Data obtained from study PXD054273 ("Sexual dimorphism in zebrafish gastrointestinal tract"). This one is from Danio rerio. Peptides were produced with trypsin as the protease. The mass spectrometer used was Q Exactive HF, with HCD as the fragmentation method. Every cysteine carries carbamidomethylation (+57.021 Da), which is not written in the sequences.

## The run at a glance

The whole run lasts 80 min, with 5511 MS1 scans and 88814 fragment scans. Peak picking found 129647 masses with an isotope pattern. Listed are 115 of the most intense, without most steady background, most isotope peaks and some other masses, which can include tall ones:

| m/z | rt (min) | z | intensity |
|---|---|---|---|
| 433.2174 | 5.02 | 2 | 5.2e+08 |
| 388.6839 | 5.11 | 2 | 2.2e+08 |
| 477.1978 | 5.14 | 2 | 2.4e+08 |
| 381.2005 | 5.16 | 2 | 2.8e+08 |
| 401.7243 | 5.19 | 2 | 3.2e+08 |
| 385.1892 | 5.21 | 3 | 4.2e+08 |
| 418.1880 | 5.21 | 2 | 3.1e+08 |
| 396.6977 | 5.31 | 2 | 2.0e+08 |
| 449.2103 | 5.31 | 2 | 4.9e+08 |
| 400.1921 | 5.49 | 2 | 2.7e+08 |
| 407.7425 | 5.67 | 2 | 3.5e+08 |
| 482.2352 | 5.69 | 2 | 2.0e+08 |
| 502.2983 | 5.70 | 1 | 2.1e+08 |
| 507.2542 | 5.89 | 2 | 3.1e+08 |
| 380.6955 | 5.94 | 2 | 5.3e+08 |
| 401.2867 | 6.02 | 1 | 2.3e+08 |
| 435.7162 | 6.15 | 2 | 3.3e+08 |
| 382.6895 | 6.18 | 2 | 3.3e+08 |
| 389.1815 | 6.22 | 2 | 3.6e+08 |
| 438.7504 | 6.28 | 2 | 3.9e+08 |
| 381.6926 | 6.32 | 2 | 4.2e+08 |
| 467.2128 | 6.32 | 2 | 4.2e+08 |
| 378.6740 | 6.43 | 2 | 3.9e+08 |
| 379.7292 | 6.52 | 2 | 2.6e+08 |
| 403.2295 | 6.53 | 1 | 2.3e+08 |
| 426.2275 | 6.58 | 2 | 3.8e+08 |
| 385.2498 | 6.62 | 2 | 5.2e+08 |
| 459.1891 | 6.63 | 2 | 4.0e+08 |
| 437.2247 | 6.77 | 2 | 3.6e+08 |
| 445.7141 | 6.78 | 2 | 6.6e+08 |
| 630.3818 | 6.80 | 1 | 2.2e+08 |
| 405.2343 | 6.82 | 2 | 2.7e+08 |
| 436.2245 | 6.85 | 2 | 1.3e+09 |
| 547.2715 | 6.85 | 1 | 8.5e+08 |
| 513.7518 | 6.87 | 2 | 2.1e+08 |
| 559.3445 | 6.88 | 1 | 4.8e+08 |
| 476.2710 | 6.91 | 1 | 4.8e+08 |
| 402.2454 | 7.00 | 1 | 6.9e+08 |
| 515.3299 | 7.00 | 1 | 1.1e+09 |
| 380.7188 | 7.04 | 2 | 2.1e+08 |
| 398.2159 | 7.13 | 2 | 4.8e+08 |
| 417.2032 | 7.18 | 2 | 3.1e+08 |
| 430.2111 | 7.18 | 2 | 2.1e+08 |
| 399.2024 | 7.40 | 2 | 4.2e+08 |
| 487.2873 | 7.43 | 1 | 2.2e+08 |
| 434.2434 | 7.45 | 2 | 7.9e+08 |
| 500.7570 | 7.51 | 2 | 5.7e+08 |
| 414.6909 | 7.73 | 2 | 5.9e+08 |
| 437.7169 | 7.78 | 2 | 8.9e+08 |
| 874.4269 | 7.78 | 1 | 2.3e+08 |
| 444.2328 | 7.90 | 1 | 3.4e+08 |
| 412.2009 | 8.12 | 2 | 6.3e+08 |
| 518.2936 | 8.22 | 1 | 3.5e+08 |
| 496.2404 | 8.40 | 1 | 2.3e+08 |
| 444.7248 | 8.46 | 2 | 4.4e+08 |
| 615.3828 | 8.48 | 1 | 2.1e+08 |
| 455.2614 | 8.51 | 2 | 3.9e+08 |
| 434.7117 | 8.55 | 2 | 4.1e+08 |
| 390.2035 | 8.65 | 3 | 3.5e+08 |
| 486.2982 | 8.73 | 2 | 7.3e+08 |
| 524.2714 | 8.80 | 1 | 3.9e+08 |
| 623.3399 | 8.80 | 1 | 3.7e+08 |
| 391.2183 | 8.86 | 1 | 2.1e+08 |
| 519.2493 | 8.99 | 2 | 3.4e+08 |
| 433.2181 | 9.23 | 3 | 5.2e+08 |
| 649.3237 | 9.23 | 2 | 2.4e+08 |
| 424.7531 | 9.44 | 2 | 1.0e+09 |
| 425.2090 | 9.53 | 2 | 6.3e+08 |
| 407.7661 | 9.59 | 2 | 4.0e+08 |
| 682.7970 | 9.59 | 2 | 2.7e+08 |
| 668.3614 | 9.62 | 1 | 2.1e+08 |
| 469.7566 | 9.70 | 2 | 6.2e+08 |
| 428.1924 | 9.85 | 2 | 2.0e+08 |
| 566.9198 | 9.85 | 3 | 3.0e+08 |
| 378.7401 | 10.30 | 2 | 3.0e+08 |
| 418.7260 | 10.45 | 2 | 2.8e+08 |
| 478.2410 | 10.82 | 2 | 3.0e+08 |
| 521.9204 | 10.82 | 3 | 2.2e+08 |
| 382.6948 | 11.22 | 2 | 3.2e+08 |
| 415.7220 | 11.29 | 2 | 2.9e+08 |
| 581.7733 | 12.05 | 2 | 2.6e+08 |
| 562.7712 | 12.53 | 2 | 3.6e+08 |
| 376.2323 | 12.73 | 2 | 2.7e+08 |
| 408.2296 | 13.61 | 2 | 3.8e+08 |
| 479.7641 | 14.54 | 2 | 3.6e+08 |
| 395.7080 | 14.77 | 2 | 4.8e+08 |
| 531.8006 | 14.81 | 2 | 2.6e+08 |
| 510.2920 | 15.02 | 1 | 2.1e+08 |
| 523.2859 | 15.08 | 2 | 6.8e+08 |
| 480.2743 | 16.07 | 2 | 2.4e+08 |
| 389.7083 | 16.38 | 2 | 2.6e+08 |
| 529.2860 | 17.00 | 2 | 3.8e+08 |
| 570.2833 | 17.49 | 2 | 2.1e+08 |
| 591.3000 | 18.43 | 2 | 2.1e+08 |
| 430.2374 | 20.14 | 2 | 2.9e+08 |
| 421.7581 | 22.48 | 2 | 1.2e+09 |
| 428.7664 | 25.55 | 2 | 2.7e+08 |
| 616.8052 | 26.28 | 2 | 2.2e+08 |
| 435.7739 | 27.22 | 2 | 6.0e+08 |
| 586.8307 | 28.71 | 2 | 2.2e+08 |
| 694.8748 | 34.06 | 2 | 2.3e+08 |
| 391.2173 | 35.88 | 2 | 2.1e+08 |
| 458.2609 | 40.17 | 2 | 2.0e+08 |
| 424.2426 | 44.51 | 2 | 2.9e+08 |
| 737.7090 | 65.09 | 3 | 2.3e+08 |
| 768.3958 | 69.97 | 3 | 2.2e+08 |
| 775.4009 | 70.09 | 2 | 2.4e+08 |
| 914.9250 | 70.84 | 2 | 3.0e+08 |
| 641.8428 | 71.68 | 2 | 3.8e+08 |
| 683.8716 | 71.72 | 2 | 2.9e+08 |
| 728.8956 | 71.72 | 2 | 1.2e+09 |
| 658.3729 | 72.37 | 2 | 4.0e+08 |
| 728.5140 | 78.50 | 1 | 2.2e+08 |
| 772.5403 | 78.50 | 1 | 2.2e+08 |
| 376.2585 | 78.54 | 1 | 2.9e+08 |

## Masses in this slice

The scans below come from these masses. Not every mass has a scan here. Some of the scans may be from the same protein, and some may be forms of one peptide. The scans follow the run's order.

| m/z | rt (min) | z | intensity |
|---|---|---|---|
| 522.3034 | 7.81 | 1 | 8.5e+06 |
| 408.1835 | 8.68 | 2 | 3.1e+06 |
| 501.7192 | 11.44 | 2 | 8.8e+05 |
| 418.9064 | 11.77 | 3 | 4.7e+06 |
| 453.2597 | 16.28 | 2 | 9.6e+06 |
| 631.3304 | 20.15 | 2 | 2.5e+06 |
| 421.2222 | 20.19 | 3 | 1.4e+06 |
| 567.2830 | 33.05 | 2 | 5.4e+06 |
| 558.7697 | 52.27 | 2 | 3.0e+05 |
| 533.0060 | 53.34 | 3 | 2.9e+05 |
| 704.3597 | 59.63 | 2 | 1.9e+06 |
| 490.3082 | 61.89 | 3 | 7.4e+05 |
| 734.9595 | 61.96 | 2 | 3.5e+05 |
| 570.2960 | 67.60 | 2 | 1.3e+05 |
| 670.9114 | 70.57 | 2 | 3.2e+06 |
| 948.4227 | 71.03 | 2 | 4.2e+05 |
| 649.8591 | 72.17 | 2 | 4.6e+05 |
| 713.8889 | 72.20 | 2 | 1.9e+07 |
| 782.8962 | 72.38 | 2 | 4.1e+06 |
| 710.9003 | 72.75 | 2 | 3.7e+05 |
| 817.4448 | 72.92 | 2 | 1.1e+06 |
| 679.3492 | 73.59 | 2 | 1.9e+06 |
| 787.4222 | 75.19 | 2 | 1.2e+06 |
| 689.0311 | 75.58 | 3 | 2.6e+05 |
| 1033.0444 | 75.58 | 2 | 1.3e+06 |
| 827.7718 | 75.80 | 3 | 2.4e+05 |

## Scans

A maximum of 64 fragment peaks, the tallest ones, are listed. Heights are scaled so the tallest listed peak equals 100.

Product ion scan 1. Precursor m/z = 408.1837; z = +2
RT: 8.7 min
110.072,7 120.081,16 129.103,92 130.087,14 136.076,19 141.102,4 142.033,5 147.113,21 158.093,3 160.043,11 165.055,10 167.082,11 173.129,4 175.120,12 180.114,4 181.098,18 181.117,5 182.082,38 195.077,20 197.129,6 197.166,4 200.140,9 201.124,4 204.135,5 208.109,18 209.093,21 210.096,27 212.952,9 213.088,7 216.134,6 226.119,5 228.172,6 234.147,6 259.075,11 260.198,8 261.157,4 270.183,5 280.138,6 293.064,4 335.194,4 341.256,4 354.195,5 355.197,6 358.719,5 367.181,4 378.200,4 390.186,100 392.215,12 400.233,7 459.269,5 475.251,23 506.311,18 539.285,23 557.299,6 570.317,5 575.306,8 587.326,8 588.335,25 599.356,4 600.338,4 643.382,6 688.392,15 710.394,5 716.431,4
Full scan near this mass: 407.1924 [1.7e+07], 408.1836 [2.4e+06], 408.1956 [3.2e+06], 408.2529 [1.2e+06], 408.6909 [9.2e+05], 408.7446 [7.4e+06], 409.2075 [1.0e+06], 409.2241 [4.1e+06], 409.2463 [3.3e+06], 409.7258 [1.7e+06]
Possible peptides:
* EM(+15.99)FGTSK, 0.90
From: Collagen alpha-6(VI) chain isoform X1 (LOC100535278, A0AC58H351)
Annotated peaks: 129.10 -> y1-H2O, 539.29 -> y5, 147.11 -> y1, 120.08 -> immonium F, 130.09 -> y1-NH3, 392.22 -> y4, 259.08 -> b2-H2O, 213.09 -> b2-CH4SO, 234.15 -> y2, 216.13 -> y2-H2O, 335.19 -> y3

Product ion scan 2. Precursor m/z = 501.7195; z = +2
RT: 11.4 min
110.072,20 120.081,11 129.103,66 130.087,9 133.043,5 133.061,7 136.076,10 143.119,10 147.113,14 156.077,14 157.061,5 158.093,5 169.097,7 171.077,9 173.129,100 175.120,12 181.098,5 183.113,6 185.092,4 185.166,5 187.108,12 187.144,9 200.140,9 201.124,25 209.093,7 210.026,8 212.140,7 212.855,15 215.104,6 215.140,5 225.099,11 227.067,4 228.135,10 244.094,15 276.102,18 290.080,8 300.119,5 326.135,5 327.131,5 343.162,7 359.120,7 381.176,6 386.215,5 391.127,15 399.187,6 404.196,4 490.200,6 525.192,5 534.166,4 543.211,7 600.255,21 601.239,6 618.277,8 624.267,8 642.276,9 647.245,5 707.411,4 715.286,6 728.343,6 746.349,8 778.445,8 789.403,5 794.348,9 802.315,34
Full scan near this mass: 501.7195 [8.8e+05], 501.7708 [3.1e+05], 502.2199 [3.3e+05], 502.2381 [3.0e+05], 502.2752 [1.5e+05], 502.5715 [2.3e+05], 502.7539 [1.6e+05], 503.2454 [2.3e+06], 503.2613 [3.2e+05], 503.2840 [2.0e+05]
Possible peptides:
* SISDGCNIH, 0.98
From: Collagen alpha-6(VI) chain isoform X1 (LOC100535278, A0AC58H351)
Annotated peaks: 173.13 -> a2, 802.32 -> y7, 201.12 -> b2, 600.26 -> y5, 110.07 -> immonium H, 156.08 -> y1, 715.29 -> y6, 183.11 -> b2-H2O, 133.04 -> immonium C(cam)

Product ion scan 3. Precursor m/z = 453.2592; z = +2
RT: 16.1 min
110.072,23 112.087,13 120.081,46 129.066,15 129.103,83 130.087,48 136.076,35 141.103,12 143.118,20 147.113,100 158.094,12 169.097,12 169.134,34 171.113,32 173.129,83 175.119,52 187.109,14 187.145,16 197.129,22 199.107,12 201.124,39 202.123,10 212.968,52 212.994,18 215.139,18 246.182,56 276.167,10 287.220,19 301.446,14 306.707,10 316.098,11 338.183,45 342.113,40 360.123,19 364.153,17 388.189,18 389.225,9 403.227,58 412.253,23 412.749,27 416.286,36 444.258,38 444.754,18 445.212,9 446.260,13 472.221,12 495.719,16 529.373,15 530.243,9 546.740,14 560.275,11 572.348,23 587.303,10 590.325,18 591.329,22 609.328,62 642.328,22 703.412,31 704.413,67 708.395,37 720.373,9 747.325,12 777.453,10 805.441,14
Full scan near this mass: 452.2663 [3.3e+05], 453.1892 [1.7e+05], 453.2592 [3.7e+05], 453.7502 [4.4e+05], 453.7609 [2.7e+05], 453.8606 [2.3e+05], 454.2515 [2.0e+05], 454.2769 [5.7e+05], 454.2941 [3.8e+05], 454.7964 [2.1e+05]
Possible peptides:
* QTM(+15.99)IGIVK, 0.99
From: Collagen alpha-6(VI) chain isoform X1 (LOC100535278, A0AC58H351)
Annotated peaks: 147.11 -> y1, 129.10 -> y1-H2O, 246.18 -> y2, 130.09 -> y1-NH3, 444.26 -> prec-H2O^2, 416.29 -> y4, 642.33 -> b6-H2O, 360.12 -> b3-NH3, 529.37 -> y5, 472.22 -> b4-H2O, 777.45 -> y7, 389.23 -> y7^2

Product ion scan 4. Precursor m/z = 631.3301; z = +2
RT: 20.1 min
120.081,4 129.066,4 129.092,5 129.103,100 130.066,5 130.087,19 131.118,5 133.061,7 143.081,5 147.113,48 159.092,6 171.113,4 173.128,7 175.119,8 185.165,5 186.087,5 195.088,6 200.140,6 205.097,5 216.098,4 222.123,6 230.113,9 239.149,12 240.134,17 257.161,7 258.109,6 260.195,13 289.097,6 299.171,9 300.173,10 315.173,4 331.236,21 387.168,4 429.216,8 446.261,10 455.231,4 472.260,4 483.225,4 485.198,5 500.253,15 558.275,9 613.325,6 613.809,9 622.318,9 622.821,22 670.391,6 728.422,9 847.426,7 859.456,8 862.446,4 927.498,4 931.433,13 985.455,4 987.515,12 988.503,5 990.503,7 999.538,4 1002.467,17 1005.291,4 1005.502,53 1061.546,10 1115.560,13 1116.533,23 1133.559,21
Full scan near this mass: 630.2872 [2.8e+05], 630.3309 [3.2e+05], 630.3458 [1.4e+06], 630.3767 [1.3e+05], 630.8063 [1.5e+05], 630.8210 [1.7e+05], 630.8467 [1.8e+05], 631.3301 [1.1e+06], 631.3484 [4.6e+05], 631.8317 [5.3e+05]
Possible peptides:
* KQGTNTWDALK, 0.99
From: Collagen alpha-6(VI) chain isoform X1 (LOC100535278, A0AC58H351)
Annotated peaks: 129.10 -> y1-H2O, 1005.50 -> y9, 147.11 -> y1, 1116.53 -> y10-NH3, 622.82 -> prec-NH3^2, 1133.56 -> y10, 331.24 -> y3, 130.09 -> y1-NH3, 1002.47 -> b9, 240.13 -> b2-NH3, 260.20 -> y2, 931.43 -> b8, 1115.56 -> b10, 239.15 -> b2-H2O, 446.26 -> y4, 622.32 -> prec-H2O^2, 558.28 -> b10^2, 847.43 -> y7, 257.16 -> b2, 159.09 -> immonium W, 186.09 -> QG internal, 985.46 -> b9-NH3, 216.10 -> TN internal

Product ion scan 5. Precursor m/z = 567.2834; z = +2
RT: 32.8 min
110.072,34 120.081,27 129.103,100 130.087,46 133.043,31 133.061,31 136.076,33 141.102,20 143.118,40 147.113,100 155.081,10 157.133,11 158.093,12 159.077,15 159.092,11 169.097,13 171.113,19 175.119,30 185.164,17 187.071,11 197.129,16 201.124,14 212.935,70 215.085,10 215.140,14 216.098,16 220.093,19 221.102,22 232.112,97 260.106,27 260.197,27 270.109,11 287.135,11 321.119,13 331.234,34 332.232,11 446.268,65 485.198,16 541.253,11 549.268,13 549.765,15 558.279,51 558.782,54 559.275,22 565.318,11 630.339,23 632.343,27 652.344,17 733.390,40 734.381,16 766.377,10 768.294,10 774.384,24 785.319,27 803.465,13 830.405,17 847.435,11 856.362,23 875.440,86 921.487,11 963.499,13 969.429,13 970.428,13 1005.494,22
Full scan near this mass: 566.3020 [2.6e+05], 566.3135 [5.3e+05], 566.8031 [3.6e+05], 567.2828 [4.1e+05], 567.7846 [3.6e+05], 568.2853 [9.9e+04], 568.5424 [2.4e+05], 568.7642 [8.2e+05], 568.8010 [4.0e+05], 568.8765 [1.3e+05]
Compared with scan 4, the neutral mass is about 128.09 Da lighter. Shared peaks include that scan's y1, y2, y3, y4, y7 and y9.
Possible peptides:
* QGTNTWDALK, 0.99
From: Collagen alpha-6(VI) chain isoform X1 (LOC100535278, A0AC58H351)
Annotated peaks: 129.10 -> y1-H2O, 147.11 -> y1, 446.27 -> y4, 558.78 -> prec-H2O^2 13C, 558.28 -> prec-H2O^2, 130.09 -> y1-NH3, 733.39 -> y6, 331.23 -> y3, 632.34 -> y5, 785.32 -> b7-H2O, 260.20 -> y2, 856.36 -> b8-H2O, 1005.49 -> y9, 830.41 -> y7-NH3, 485.20 -> b5-NH3, 970.43 -> b9-NH3, 969.43 -> b9-H2O, 158.09 -> a2, 159.09 -> immonium W, 270.11 -> b3-NH3, 847.44 -> y7, 287.14 -> b3

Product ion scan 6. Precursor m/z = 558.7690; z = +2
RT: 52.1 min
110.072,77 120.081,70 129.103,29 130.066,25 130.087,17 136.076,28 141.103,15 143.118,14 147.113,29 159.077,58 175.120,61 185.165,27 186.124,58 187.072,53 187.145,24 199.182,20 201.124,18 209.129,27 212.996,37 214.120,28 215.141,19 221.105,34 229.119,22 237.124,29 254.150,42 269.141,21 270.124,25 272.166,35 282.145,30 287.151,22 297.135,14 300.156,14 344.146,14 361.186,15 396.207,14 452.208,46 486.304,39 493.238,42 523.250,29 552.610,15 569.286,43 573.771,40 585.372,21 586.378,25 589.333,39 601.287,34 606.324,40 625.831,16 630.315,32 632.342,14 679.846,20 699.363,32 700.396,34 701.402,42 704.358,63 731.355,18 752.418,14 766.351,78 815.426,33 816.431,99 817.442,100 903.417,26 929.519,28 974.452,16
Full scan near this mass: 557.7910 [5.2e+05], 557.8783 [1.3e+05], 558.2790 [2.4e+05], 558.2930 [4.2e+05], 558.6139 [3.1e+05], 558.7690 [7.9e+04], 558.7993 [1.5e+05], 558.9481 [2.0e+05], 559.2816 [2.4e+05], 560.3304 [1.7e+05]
Possible peptides:
* (-17.03)-QGTNTWDALK, 0.60
From: Collagen alpha-6(VI) chain isoform X1 (LOC100535278, A0AC58H351), if the peptide is right
Annotated peaks: 147.11 -> y1, 129.10 -> y1-H2O, 130.09 -> y1-NH3, 632.34 -> y5

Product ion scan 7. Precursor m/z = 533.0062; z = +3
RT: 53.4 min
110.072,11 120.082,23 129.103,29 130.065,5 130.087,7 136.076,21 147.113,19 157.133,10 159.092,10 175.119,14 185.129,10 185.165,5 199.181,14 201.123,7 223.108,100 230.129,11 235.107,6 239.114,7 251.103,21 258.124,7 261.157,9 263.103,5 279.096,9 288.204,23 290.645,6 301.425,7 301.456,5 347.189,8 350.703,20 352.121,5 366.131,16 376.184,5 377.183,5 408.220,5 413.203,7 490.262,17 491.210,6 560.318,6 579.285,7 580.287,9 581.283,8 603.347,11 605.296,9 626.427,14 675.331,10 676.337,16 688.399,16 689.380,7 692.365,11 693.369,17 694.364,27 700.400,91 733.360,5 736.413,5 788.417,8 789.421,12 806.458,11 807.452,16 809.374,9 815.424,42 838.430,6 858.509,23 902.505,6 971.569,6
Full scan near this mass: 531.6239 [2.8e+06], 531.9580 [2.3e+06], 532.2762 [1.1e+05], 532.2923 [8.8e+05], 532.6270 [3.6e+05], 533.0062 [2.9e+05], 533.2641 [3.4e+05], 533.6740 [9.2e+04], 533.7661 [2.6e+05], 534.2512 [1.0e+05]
Possible peptides:
* KIAITVIGIGNEIKK, 0.90
From: Collagen alpha-6(VI) chain isoform X1 (LOC100535278, A0AC58H351)
Annotated peaks: 129.10 -> y1-H2O, 858.51 -> y8, 147.11 -> y1, 688.40 -> y6, 626.43 -> b6, 130.09 -> y1-NH3
Likely co-fragmented peptide: RHPMGLIIALDDNK, charge 3, m/z 531.62; its peaks: 261.16 -> y2, 376.18 -> y3, 491.21 -> y4, 579.29 -> b5, 675.33 -> y6, 692.37 -> b6, 788.42 -> y7

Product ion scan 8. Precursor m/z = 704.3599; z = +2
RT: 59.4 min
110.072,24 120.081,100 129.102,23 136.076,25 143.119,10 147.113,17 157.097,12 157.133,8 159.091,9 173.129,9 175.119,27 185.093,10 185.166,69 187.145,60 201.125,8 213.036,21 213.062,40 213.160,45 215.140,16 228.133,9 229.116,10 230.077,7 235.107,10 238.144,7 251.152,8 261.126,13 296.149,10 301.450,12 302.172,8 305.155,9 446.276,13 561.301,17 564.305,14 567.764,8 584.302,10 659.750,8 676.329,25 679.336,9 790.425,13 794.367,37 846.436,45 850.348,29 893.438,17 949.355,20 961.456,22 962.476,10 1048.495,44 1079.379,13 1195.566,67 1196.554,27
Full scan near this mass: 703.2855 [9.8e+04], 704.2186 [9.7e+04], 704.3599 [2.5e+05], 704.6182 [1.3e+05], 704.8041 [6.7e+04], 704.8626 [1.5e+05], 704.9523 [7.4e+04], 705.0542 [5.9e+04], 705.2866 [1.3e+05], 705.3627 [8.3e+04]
Possible peptides:
* IVFSDGLDDSIAR, 0.99
From: Collagen alpha-6(VI) chain isoform X1 (LOC100535278, A0AC58H351)
Annotated peaks: 120.08 -> immonium F, 185.17 -> a2, 1195.57 -> y11, 846.44 -> y8, 213.16 -> b2, 1048.50 -> y10, 175.12 -> y1, 676.33 -> y6, 961.46 -> y9, 561.30 -> y5, 446.28 -> y4, 235.11 -> FS internal, 173.13 -> SI-CO internal, 201.13 -> SI internal

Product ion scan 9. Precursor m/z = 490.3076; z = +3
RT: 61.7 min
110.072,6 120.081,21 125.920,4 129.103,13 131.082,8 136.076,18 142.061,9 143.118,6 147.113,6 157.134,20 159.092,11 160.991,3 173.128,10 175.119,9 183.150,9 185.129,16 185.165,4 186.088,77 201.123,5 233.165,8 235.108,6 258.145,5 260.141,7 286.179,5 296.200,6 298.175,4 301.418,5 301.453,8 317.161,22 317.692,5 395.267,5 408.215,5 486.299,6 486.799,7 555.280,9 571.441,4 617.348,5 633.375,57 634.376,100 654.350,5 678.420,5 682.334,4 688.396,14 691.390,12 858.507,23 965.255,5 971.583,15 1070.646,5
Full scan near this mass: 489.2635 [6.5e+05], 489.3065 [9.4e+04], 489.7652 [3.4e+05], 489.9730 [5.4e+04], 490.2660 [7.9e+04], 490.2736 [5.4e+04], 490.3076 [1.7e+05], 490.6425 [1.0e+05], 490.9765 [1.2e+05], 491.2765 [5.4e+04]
Relative to scan 7, the neutral mass is about 128.10 Da lighter. The peaks in common include that scan's y1, y6 and y8.
Possible peptides:
* IAITVIGIGNEIKK, 0.99
From: Collagen alpha-6(VI) chain isoform X1 (LOC100535278, A0AC58H351)
Annotated peaks: 634.38 -> y12-NH3^2, 858.51 -> y8, 157.13 -> a2, 185.13 -> b2, 971.58 -> y9, 688.40 -> y6, 129.10 -> y1-H2O, 486.80 -> y9^2 13C, 147.11 -> y1, 486.30 -> y9^2, 286.18 -> AIT internal, 1070.65 -> y10, 678.42 -> y13^2

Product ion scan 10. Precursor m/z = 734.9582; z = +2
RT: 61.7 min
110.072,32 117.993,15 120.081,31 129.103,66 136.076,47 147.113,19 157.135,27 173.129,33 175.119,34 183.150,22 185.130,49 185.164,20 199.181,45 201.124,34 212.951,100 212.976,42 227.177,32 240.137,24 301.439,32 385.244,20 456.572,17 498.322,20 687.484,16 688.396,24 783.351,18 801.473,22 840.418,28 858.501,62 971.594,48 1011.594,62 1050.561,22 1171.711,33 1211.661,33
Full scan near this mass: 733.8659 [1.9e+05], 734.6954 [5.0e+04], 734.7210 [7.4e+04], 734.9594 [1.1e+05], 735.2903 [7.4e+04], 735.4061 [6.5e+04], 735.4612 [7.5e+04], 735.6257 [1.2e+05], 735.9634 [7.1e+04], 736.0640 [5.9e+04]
The same neutral mass as scan 9, in a different charge state and at about the same time. Shared peaks include scan 9's b2, y1, y6, y8 and y9.
Possible peptides:
* IAITVIGIGNEIKK, 0.99
From: Collagen alpha-6(VI) chain isoform X1 (LOC100535278, A0AC58H351)
Annotated peaks: 129.10 -> y1-H2O, 858.50 -> y8, 185.13 -> b2, 971.59 -> y9, 1171.71 -> y11, 157.14 -> a2, 688.40 -> y6, 801.47 -> y7, 385.24 -> AITV internal, 498.32 -> b5, 147.11 -> y1

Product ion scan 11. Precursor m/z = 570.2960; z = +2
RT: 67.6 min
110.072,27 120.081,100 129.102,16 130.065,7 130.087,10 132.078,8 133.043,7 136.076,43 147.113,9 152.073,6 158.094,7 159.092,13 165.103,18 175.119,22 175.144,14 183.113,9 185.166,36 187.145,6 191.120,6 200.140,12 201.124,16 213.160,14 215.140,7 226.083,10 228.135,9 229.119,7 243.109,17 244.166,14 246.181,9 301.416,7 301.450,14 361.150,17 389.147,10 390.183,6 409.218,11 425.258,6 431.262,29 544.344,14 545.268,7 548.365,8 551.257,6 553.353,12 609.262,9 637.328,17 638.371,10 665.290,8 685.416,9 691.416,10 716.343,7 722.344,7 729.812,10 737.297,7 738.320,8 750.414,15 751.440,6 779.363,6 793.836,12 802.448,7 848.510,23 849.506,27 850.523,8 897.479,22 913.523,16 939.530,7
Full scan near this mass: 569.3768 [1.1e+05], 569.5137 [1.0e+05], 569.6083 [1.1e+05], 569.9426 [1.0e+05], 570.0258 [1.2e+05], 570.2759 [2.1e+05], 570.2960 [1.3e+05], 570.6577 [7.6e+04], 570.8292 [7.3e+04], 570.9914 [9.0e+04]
Possible peptides:
* NQFLLDSFR, 0.98
From: Collagen alpha-6(VI) chain isoform X1 (LOC100535278, A0AC58H351)
Annotated peaks: 120.08 -> immonium F, 897.48 -> y7, 175.12 -> y1, 637.33 -> y5, 243.11 -> b2, 750.41 -> y6, 409.22 -> y3, 226.08 -> b2-NH3, 158.09 -> y1-NH3, 390.18 -> b3

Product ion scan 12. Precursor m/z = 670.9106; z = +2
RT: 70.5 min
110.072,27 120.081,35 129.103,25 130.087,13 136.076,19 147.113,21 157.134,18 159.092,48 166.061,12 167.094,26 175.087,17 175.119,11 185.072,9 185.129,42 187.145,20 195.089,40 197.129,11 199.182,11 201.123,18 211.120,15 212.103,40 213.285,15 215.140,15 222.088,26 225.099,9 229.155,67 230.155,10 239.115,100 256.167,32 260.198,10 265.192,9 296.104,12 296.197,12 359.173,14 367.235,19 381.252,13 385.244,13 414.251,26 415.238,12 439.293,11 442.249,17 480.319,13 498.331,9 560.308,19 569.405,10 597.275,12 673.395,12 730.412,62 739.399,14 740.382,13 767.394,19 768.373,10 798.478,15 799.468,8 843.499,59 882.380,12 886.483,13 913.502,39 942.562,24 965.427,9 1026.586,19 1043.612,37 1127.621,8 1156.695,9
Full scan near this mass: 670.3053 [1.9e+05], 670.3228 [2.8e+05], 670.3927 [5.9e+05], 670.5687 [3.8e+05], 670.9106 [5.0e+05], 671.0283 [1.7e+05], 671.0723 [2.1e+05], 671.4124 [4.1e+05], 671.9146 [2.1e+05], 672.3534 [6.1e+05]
Compared with scan 9, the neutral mass is about 128.09 Da lighter. Recurring here: scan 9's b2 and y1. Moved by the same mass: that scan's y6 to 560.31 (y5 here), y8 to 730.41 (y7 here), y9 to 843.50 (y8 here), y10 to 942.56 (y9 here).
Possible peptides:
* IAITVIGIGNEIK, 0.99
From: Collagen alpha-6(VI) chain isoform X1 (LOC100535278, A0AC58H351)
Annotated peaks: 730.41 -> y7, 843.50 -> y8, 185.13 -> b2, 1043.61 -> y10, 129.10 -> y1-H2O, 942.56 -> y9, 147.11 -> y1, 1026.59 -> y10-NH3, 560.31 -> y5, 157.13 -> a2, 381.25 -> b4-H2O, 385.24 -> AITV internal, 480.32 -> b5-H2O, 130.09 -> y1-NH3, 673.40 -> y6, 260.20 -> y2, 1156.70 -> y11, 498.33 -> b5

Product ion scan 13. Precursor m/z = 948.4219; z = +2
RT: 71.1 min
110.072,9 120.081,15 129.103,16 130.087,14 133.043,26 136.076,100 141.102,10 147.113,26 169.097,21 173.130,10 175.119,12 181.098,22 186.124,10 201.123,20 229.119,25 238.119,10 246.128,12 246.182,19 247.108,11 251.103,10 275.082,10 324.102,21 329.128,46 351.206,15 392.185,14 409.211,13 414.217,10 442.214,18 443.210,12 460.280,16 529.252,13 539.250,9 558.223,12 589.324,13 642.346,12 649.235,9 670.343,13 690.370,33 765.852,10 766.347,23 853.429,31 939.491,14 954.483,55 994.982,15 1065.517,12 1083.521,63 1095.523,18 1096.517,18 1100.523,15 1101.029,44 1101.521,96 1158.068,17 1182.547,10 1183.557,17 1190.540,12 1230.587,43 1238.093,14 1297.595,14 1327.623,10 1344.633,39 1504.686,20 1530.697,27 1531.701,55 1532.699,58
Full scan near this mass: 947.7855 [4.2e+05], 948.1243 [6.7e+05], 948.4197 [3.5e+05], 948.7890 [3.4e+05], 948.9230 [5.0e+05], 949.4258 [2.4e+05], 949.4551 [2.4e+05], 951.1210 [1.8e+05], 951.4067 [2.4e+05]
Possible peptides:
* LDYCNFETYTEDVVK, 0.99
From: Collagen alpha-6(VI) chain isoform X1 (LOC100535278, A0AC58H351)
Annotated peaks: 136.08 -> immonium Y, 1083.52 -> y9, 954.48 -> y8, 1230.59 -> y10, 1344.63 -> y11, 690.37 -> y6, 853.43 -> y7, 133.04 -> immonium C(cam), 147.11 -> y1, 229.12 -> b2, 324.10 -> YC internal, 201.12 -> a2, 1504.69 -> y12, 246.18 -> y2, 460.28 -> y4, 129.10 -> y1-H2O, 120.08 -> immonium F, 392.19 -> b3, 130.09 -> y1-NH3, 589.32 -> y5, 1065.52 -> y9-H2O, 275.08 -> CN internal, 1327.62 -> y11-NH3, 649.24 -> b5-NH3

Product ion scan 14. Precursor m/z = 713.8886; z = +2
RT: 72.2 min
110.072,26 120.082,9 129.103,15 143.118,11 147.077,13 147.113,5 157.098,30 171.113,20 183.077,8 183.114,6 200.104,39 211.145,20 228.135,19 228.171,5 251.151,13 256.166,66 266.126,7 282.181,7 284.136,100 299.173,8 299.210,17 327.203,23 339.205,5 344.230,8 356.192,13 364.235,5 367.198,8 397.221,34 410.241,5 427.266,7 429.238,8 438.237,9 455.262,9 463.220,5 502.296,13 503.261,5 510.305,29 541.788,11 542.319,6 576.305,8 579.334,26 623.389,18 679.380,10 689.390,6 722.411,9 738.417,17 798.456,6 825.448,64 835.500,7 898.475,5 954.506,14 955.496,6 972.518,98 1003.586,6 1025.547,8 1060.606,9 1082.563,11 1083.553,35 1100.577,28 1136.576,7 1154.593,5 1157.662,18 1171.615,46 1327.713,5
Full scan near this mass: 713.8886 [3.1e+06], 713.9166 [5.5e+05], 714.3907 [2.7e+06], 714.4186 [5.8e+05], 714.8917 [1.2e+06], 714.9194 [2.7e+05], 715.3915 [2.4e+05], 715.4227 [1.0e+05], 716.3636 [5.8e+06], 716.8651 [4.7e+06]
Possible peptides:
* VGVAQFSDILLHQ, 0.99
From: Collagen alpha-6(VI) chain isoform X1 (LOC100535278, A0AC58H351)
Annotated peaks: 284.14 -> y2, 972.52 -> y8, 256.17 -> b3, 825.45 -> y7, 1171.62 -> y10, 200.10 -> AQ internal, 1083.55 -> y9-NH3, 397.22 -> y3, 157.10 -> b2, 510.31 -> y4, 1100.58 -> y9, 110.07 -> immonium H, 327.20 -> b4, 171.11 -> VA internal, 228.14 -> GVA internal, 623.39 -> y5, 738.42 -> y6, 299.21 -> a4, 129.10 -> a2, 954.51 -> y8-H2O, 147.08 -> y1, 251.15 -> LH internal, 356.19 -> GVAQ internal, 1082.56 -> y9-H2O, 541.79 -> y9-H2O^2, 143.12 -> VA-CO internal, 455.26 -> b5, 120.08 -> immonium F, 438.24 -> b5-NH3, 299.17 -> VAQ internal, 429.24 -> SDIL internal, 266.13 -> y2-H2O, 427.27 -> a5, 955.50 -> y8-NH3, 1327.71 -> y12, 1154.59 -> y10-NH3, 463.22 -> FSDI internal, 364.24 -> LLH internal, 228.17 -> a3

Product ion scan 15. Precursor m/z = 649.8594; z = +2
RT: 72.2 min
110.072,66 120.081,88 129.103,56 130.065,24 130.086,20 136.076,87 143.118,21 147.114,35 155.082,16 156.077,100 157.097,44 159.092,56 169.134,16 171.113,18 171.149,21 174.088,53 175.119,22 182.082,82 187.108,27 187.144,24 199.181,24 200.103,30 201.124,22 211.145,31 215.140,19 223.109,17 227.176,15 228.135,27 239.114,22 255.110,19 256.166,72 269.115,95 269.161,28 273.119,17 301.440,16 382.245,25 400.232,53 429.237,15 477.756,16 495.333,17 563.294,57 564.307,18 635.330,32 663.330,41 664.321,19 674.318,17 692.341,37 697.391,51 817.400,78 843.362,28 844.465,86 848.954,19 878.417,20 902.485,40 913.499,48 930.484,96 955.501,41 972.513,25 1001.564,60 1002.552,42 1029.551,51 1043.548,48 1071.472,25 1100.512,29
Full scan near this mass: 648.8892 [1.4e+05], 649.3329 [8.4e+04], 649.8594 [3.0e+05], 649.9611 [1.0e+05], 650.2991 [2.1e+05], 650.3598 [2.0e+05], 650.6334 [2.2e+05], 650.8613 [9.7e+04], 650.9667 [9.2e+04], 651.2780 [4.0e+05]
Relative to scan 14, the neutral mass is about 128.06 Da lighter. The two peak together, so the shorter may have broken off the longer in the ion source. Recurring here: that scan's b2 and b3. Shifted by that mass: scan 14's y2 to 156.08 (y1 here), y3 to 269.16 (y2 here), y4 to 382.25 (y3 here), y5 to 495.33 (y4 here), y7 to 697.39 (y6 here).
Possible peptides:
* VGVAQFSDILLH, 0.99
From: Collagen alpha-6(VI) chain isoform X1 (LOC100535278, A0AC58H351)
Annotated peaks: 156.08 -> y1, 120.08 -> immonium F, 844.47 -> y7, 256.17 -> b3, 110.07 -> immonium H, 563.29 -> y10-NH3^2, 129.10 -> a2, 697.39 -> y6, 1043.55 -> y9, 157.10 -> b2, 955.50 -> y8-NH3, 269.16 -> y2, 228.14 -> GVA internal, 972.51 -> y8, 382.25 -> y3, 495.33 -> y4, 477.76 -> y8-H2O^2, 429.24 -> SDIL internal

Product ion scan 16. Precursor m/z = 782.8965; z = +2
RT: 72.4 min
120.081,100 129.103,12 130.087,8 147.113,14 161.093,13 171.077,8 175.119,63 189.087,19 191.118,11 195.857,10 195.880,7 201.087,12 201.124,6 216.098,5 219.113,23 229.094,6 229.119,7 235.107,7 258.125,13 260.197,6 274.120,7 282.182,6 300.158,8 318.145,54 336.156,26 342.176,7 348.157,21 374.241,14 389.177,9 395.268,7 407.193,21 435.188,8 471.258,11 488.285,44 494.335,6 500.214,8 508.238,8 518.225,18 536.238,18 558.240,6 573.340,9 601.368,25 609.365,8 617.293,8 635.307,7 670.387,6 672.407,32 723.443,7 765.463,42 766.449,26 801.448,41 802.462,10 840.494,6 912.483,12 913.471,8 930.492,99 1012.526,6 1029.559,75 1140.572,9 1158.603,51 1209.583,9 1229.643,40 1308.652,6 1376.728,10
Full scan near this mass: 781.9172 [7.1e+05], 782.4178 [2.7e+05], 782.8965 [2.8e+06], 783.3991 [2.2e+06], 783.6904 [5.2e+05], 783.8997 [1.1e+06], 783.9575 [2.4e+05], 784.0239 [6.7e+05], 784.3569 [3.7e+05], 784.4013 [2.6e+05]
Possible peptides:
* TSFAEVEEAINNIK, 0.99
From: Collagen alpha-6(VI) chain isoform X1 (LOC100535278, A0AC58H351)
Annotated peaks: 120.08 -> immonium F, 930.49 -> y8, 1029.56 -> y9, 318.15 -> b3-H2O, 1158.60 -> y10, 488.29 -> y4, 801.45 -> y7, 1229.64 -> y11, 672.41 -> y6, 336.16 -> b3, 601.37 -> y5, 219.11 -> FA internal, 348.16 -> FAE internal, 407.19 -> b4, 189.09 -> b2, 536.24 -> b5, 518.23 -> b5-H2O, 374.24 -> y3, 147.11 -> y1, 161.09 -> a2, 912.48 -> y8-H2O, 129.10 -> y1-H2O, 201.09 -> AE internal, 191.12 -> FA-CO internal, 471.26 -> y4-NH3, 171.08 -> b2-H2O, 130.09 -> y1-NH3, 913.47 -> y8-NH3, 617.29 -> b6-H2O, 508.24 -> a5, 435.19 -> SFAE internal, 300.16 -> AEV internal, 235.11 -> SF internal, 342.18 -> INN internal, 229.12 -> EV internal, 635.31 -> b6, 260.20 -> y2, 201.12 -> EV-CO internal, 229.09 -> NN internal, 1012.53 -> y9-NH3

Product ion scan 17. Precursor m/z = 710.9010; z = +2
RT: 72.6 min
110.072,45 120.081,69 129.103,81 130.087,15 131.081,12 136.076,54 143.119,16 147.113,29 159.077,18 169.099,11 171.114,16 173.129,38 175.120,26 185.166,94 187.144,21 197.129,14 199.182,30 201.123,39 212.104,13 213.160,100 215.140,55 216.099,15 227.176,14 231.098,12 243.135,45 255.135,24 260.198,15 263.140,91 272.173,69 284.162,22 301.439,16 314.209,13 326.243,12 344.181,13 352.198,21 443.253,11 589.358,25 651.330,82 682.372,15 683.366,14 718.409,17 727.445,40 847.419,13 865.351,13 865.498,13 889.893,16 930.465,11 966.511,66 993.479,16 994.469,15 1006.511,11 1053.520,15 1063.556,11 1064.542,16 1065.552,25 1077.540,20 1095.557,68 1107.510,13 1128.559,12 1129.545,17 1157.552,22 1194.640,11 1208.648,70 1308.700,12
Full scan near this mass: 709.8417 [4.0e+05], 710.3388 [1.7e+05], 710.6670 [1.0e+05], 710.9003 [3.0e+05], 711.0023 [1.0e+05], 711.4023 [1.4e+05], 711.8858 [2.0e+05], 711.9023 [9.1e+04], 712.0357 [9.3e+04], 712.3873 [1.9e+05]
Possible peptides:
* VLIETFESLELK, 0.99
From: Collagen alpha-6(VI) chain isoform X1 (LOC100535278, A0AC58H351)
Annotated peaks: 213.16 -> b2, 185.17 -> a2, 129.10 -> y1-H2O, 1208.65 -> y10, 120.08 -> immonium F, 1095.56 -> y9, 966.51 -> y8, 147.11 -> y1, 589.36 -> y5, 1077.54 -> y9-H2O, 718.41 -> y6, 130.09 -> y1-NH3, 260.20 -> y2, 344.18 -> IET internal, 326.24 -> b3, 443.25 -> SLEL internal

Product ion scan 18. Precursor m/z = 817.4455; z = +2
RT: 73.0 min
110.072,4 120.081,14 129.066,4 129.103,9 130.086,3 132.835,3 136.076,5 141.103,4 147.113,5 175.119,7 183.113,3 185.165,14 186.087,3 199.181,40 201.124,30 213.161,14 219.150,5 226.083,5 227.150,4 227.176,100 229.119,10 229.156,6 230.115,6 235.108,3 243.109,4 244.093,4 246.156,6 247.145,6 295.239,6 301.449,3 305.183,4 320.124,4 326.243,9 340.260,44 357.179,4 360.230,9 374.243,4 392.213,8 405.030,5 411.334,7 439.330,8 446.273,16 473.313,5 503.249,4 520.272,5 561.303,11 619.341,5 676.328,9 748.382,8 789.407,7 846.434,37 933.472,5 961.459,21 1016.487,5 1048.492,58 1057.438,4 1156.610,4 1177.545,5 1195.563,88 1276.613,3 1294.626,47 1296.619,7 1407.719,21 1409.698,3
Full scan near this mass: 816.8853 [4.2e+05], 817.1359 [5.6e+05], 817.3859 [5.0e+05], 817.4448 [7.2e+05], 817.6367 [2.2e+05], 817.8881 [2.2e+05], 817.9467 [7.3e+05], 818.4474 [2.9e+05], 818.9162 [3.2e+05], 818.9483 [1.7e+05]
Relative to scan 8, the neutral mass is about 226.17 Da heavier. Shared peaks include that scan's y1, y4, y5, y6, y8, y9, y10 and y11. Moved by the same mass: scan 8's b2 to 439.33 (b4 here).
Possible peptides:
* ILIVFSDGLDDSIAR, 0.99
From: Collagen alpha-6(VI) chain isoform X1 (LOC100535278, A0AC58H351)
Annotated peaks: 227.18 -> b2, 1195.56 -> y11, 1048.49 -> y10, 1294.63 -> y12, 340.26 -> b3, 199.18 -> a2, 846.43 -> y8, 201.12 -> SI internal, 961.46 -> y9, 1407.72 -> y13, 446.27 -> y4, 185.17 -> IV-CO internal, 213.16 -> IV internal, 120.08 -> immonium F, 561.30 -> y5, 229.12 -> LD internal, 360.23 -> IVF internal, 326.24 -> LIV internal, 676.33 -> y6, 439.33 -> b4, 175.12 -> y1, 411.33 -> a4, 789.41 -> y7, 246.16 -> y2, 247.15 -> VF internal, 473.31 -> LIVF internal, 219.15 -> VF-CO internal, 1177.55 -> y11-H2O, 1276.61 -> y12-H2O, 183.11 -> SI-H2O internal, 235.11 -> FS internal

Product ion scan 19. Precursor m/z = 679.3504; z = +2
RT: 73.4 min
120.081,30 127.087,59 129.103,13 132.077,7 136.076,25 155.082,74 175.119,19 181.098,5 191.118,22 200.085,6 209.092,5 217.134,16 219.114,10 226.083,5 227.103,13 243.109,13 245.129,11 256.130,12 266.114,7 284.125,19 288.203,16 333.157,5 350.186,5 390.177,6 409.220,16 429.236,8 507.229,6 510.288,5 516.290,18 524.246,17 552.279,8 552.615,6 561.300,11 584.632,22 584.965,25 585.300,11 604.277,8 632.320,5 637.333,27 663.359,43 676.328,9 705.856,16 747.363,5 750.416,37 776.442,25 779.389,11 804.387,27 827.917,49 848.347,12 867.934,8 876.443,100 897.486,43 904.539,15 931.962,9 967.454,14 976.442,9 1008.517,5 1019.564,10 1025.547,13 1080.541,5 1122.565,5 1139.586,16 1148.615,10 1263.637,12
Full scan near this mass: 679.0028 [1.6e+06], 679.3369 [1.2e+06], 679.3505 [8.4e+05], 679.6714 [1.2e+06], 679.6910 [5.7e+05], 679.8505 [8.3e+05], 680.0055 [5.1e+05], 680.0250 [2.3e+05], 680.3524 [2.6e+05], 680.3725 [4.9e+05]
Relative to scan 11, this peptide measures about 218.11 Da heavier. Recurring here: scan 11's y1, y3, y5, y6 and y7.
Possible peptides:
* AFNQFLLDSFR, 0.99
From: Collagen alpha-6(VI) chain isoform X1 (LOC100535278, A0AC58H351)
Annotated peaks: 897.49 -> y7, 750.42 -> y6, 120.08 -> immonium F, 637.33 -> y5, 191.12 -> a2, 175.12 -> y1, 524.25 -> y4, 1139.59 -> y9, 409.22 -> y3, 1025.55 -> y8, 219.11 -> b2, 429.24 -> LLDS internal, 390.18 -> FNQ internal, 333.16 -> b3, 1122.57 -> y9-NH3, 1008.52 -> y8-NH3

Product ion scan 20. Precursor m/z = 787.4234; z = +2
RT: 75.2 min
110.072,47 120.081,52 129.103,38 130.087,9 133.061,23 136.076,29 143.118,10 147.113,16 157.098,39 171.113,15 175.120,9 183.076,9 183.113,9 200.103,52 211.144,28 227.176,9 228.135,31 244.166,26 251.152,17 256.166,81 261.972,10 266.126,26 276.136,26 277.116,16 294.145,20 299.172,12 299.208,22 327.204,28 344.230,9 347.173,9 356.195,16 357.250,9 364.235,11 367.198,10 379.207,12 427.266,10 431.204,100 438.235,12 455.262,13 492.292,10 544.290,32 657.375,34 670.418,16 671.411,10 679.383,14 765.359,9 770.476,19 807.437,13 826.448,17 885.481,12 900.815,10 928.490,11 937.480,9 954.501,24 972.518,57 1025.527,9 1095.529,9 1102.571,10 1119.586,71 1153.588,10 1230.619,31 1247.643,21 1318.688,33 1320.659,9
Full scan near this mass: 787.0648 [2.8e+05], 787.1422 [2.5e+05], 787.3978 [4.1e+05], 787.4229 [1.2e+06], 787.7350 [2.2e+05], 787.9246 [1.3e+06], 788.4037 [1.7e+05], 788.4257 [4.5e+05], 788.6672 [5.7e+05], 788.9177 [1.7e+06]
Compared with scan 14, this peptide measures about 147.07 Da heavier. Recurring here: scan 14's b2, b3, b4 and b5. Shifted by that mass: that scan's y1 to 294.15 (y2 here), y2 to 431.20 (y3 here), y3 to 544.29 (y4 here), y4 to 657.38 (y5 here), y6 to 885.48 (y7 here).
Possible peptides:
* VGVAQFSDILLHQF, 0.99
From: Collagen alpha-6(VI) chain isoform X1 (LOC100535278, A0AC58H351)
Annotated peaks: 431.20 -> y3, 256.17 -> b3, 1119.59 -> y9, 972.52 -> y8, 200.10 -> AQ internal, 120.08 -> immonium F, 110.07 -> immonium H, 157.10 -> b2, 129.10 -> a2, 657.38 -> y5, 1318.69 -> y11, 544.29 -> y4, 1230.62 -> y10-NH3, 228.14 -> GVA internal, 327.20 -> b4, 276.14 -> y2-H2O, 266.13 -> HQ internal, 954.50 -> y8-H2O, 299.21 -> a4, 1247.64 -> y10, 294.15 -> y2, 251.15 -> LH internal, 277.12 -> y2-NH3, 356.20 -> GVAQ internal, 171.11 -> VA internal, 455.26 -> b5, 299.17 -> VAQ internal, 379.21 -> LHQ internal, 885.48 -> y7, 438.24 -> b5-NH3, 364.24 -> LLH internal, 143.12 -> VA-CO internal, 427.27 -> a5, 1102.57 -> y9-NH3, 492.29 -> LLHQ internal, 227.18 -> IL internal, 347.17 -> AQF internal

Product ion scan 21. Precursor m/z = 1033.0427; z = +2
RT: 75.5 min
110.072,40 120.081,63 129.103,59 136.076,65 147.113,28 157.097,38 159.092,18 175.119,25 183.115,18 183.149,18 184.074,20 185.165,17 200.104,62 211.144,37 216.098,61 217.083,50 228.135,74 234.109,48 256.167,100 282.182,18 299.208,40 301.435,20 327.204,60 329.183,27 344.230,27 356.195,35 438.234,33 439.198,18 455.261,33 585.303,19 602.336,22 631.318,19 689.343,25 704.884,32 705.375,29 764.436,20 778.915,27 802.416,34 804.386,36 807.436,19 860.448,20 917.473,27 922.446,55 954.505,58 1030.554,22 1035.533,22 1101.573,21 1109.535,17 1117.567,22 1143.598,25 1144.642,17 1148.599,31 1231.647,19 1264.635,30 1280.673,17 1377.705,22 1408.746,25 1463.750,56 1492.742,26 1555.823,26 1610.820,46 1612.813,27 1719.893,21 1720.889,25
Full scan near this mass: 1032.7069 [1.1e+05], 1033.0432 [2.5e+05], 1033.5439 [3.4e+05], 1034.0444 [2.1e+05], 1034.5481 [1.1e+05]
Against scan 20, this peptide measures about 491.24 Da heavier. The peaks in common include scan 20's b2, b3, b4 and b5. Moved by the same mass: scan 20's y3 to 922.45 (y7 here), y4 to 1035.53 (y8 here), y5 to 1148.60 (y9 here), y8 to 1463.75 (y12 here), y9 to 1610.82 (y13 here).
Possible peptides:
* VGVAQFSDILLHQFYLNT, 0.99
From: Collagen alpha-6(VI) chain isoform X1 (LOC100535278, A0AC58H351)
Annotated peaks: 256.17 -> b3, 228.14 -> LN internal, 136.08 -> immonium Y, 120.08 -> immonium F, 200.10 -> AQ internal, 216.10 -> y2-H2O, 327.20 -> b4, 129.10 -> a2, 1463.75 -> y12, 922.45 -> y7, 217.08 -> y2-NH3, 234.11 -> y2, 1610.82 -> y13, 110.07 -> immonium H, 299.21 -> a4, 157.10 -> b2, 804.39 -> b8, 356.20 -> GVAQ internal, 455.26 -> b5, 438.23 -> b5-NH3, 704.88 -> b13^2, 1148.60 -> y9, 329.18 -> y3-H2O, 917.47 -> b9, 1555.82 -> b14, 1408.75 -> b13, 1720.89 -> y14-H2O, 1030.55 -> b10, 1035.53 -> y8, 602.34 -> b6, 585.30 -> b6-NH3, 439.20 -> QFY internal

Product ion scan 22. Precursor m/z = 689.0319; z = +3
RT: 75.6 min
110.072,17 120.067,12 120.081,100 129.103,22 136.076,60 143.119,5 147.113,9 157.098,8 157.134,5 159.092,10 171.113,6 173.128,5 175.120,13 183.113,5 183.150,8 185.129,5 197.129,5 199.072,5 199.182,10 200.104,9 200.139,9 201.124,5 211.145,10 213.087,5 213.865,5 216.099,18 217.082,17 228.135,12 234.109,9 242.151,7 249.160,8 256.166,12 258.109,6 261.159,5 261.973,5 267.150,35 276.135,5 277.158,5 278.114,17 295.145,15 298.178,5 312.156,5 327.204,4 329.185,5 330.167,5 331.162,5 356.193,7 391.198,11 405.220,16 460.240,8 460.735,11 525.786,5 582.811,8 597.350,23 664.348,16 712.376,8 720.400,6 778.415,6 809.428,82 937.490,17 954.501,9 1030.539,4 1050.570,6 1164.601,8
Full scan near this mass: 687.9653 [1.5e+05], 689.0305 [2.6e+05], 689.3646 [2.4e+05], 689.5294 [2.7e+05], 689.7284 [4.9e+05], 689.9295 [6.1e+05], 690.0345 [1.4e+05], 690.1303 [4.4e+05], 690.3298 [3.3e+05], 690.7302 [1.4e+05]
Same neutral mass as scan 21, at another charge and at about the same time. The peaks in common include that scan's b2, b3, b4 and y2.
Possible peptides:
* VGVAQFSDILLHQFYLNT, 0.90
From: Collagen alpha-6(VI) chain isoform X1 (LOC100535278, A0AC58H351)
Annotated peaks: 120.08 -> immonium F, 136.08 -> immonium Y, 129.10 -> a2, 216.10 -> y2-H2O, 110.07 -> immonium H, 217.08 -> y2-NH3, 256.17 -> b3, 228.14 -> GVA internal, 120.07 -> y1, 391.20 -> YLN internal, 234.11 -> y2, 157.10 -> b2, 356.19 -> GVAQ internal, 778.42 -> b14^2, 330.17 -> y3-NH3, 329.19 -> y3-H2O, 327.20 -> b4

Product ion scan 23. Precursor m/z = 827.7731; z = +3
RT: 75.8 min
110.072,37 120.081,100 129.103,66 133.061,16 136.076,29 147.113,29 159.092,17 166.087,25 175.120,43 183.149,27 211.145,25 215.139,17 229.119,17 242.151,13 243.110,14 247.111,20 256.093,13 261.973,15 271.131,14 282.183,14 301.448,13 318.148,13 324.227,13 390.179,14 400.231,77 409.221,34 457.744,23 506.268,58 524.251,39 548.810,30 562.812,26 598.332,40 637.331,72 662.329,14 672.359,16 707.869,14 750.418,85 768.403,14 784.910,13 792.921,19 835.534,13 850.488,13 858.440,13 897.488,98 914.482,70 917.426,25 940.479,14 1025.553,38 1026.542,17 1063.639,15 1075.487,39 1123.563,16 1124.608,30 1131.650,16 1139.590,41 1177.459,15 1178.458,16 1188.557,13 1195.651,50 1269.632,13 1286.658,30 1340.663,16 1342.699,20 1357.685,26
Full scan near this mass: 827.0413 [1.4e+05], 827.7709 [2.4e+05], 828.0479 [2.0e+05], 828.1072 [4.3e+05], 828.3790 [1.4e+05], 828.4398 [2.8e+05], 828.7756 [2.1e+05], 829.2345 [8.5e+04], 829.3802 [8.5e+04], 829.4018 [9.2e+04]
Compared with scan 19, the neutral mass is about 1123.61 Da heavier. Recurring here: scan 19's y1, y3, y4, y5, y6, y7, y8 and y9. Shifted by that mass: scan 19's b2 to 1342.70 (b12 here).
Possible peptides:
* VM(+15.99)ALRPTEPLAFNQFLLDSFR, 0.99
From: Collagen alpha-6(VI) chain isoform X1 (LOC100535278, A0AC58H351)
Annotated peaks: 120.08 -> immonium F, 897.49 -> y7, 750.42 -> y6, 637.33 -> y5, 914.48 -> b8, 506.27 -> b9^2, 1195.65 -> b11, 175.12 -> y1, 1139.59 -> y9, 598.33 -> b11^2, 524.25 -> y4, 1025.55 -> y8, 409.22 -> y3, 1286.66 -> y10, 1124.61 -> b10, 183.15 -> PL-CO internal, 1357.69 -> y11, 562.81 -> b10^2, 211.15 -> PL internal, 457.74 -> b8^2, 247.11 -> b2, 1342.70 -> b12, 792.92 -> b14^2, 229.12 -> LD internal, 1340.66 -> y11-NH3, 1131.65 -> b11-CH4SO, 282.18 -> PLA internal, 390.18 -> FNQ internal, 243.11 -> NQ internal, 768.40 -> b7-NH3, 318.15 -> b3, 1269.63 -> y10-NH3

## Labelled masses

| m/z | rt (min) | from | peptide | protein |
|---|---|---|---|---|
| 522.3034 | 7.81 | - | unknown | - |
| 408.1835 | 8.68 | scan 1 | EM(+15.99)FGTSK | Collagen alpha-6(VI) chain isoform X1 (A0AC58H351) |
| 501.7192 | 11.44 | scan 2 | SISDGCNIH | Collagen alpha-6(VI) chain isoform X1 (A0AC58H351) |
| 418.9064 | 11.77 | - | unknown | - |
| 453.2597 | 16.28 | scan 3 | QTM(+15.99)IGIVK | Collagen alpha-6(VI) chain isoform X1 (A0AC58H351) |
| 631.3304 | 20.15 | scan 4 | KQGTNTWDALK | Collagen alpha-6(VI) chain isoform X1 (A0AC58H351) |
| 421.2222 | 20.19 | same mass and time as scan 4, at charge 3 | KQGTNTWDALK | Collagen alpha-6(VI) chain isoform X1 (A0AC58H351) |
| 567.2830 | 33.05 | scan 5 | QGTNTWDALK | Collagen alpha-6(VI) chain isoform X1 (A0AC58H351) |
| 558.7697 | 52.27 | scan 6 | (-17.03)-QGTNTWDALK (uncertain) | Collagen alpha-6(VI) chain isoform X1 (A0AC58H351), if the peptide is right |
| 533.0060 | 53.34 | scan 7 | KIAITVIGIGNEIKK | Collagen alpha-6(VI) chain isoform X1 (A0AC58H351) |
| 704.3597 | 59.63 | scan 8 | IVFSDGLDDSIAR | Collagen alpha-6(VI) chain isoform X1 (A0AC58H351) |
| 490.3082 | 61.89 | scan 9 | IAITVIGIGNEIKK | Collagen alpha-6(VI) chain isoform X1 (A0AC58H351) |
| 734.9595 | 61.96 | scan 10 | IAITVIGIGNEIKK | Collagen alpha-6(VI) chain isoform X1 (A0AC58H351) |
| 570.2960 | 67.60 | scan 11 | NQFLLDSFR | Collagen alpha-6(VI) chain isoform X1 (A0AC58H351) |
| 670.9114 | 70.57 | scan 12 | IAITVIGIGNEIK | Collagen alpha-6(VI) chain isoform X1 (A0AC58H351) |
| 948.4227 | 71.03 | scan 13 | LDYCNFETYTEDVVK | Collagen alpha-6(VI) chain isoform X1 (A0AC58H351) |
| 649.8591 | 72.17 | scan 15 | VGVAQFSDILLH | Collagen alpha-6(VI) chain isoform X1 (A0AC58H351) |
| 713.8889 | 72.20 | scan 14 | VGVAQFSDILLHQ | Collagen alpha-6(VI) chain isoform X1 (A0AC58H351) |
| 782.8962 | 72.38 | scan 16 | TSFAEVEEAINNIK | Collagen alpha-6(VI) chain isoform X1 (A0AC58H351) |
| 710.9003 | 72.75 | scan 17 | VLIETFESLELK | Collagen alpha-6(VI) chain isoform X1 (A0AC58H351) |
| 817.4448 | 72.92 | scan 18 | ILIVFSDGLDDSIAR | Collagen alpha-6(VI) chain isoform X1 (A0AC58H351) |
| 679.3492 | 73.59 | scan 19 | AFNQFLLDSFR | Collagen alpha-6(VI) chain isoform X1 (A0AC58H351) |
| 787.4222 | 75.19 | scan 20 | VGVAQFSDILLHQF | Collagen alpha-6(VI) chain isoform X1 (A0AC58H351) |
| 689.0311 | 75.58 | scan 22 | VGVAQFSDILLHQFYLNT | Collagen alpha-6(VI) chain isoform X1 (A0AC58H351) |
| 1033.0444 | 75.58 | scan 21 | VGVAQFSDILLHQFYLNT | Collagen alpha-6(VI) chain isoform X1 (A0AC58H351) |
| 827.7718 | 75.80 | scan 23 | VM(+15.99)ALRPTEPLAFNQFLLDSFR | Collagen alpha-6(VI) chain isoform X1 (A0AC58H351) |

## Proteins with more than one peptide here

- Scans 1, 2, 3, 4, 5, 7, 8, 9, 10, 11, 12, 13, 14, 15, 16, 17, 18, 19, 20, 21, 22 and 23: 20 peptides of Collagen alpha-6(VI) chain isoform X1 (LOC100535278, A0AC58H351). These scans cover residues 1413-1420, 1431-1448, 1450-1463, 1466-1476, 1522-1536, 1549-1560, 1576-1584, 1647-1661, 1663-1690 and 1695-1709 of its 2774 residues. Scan 6 may belong here too.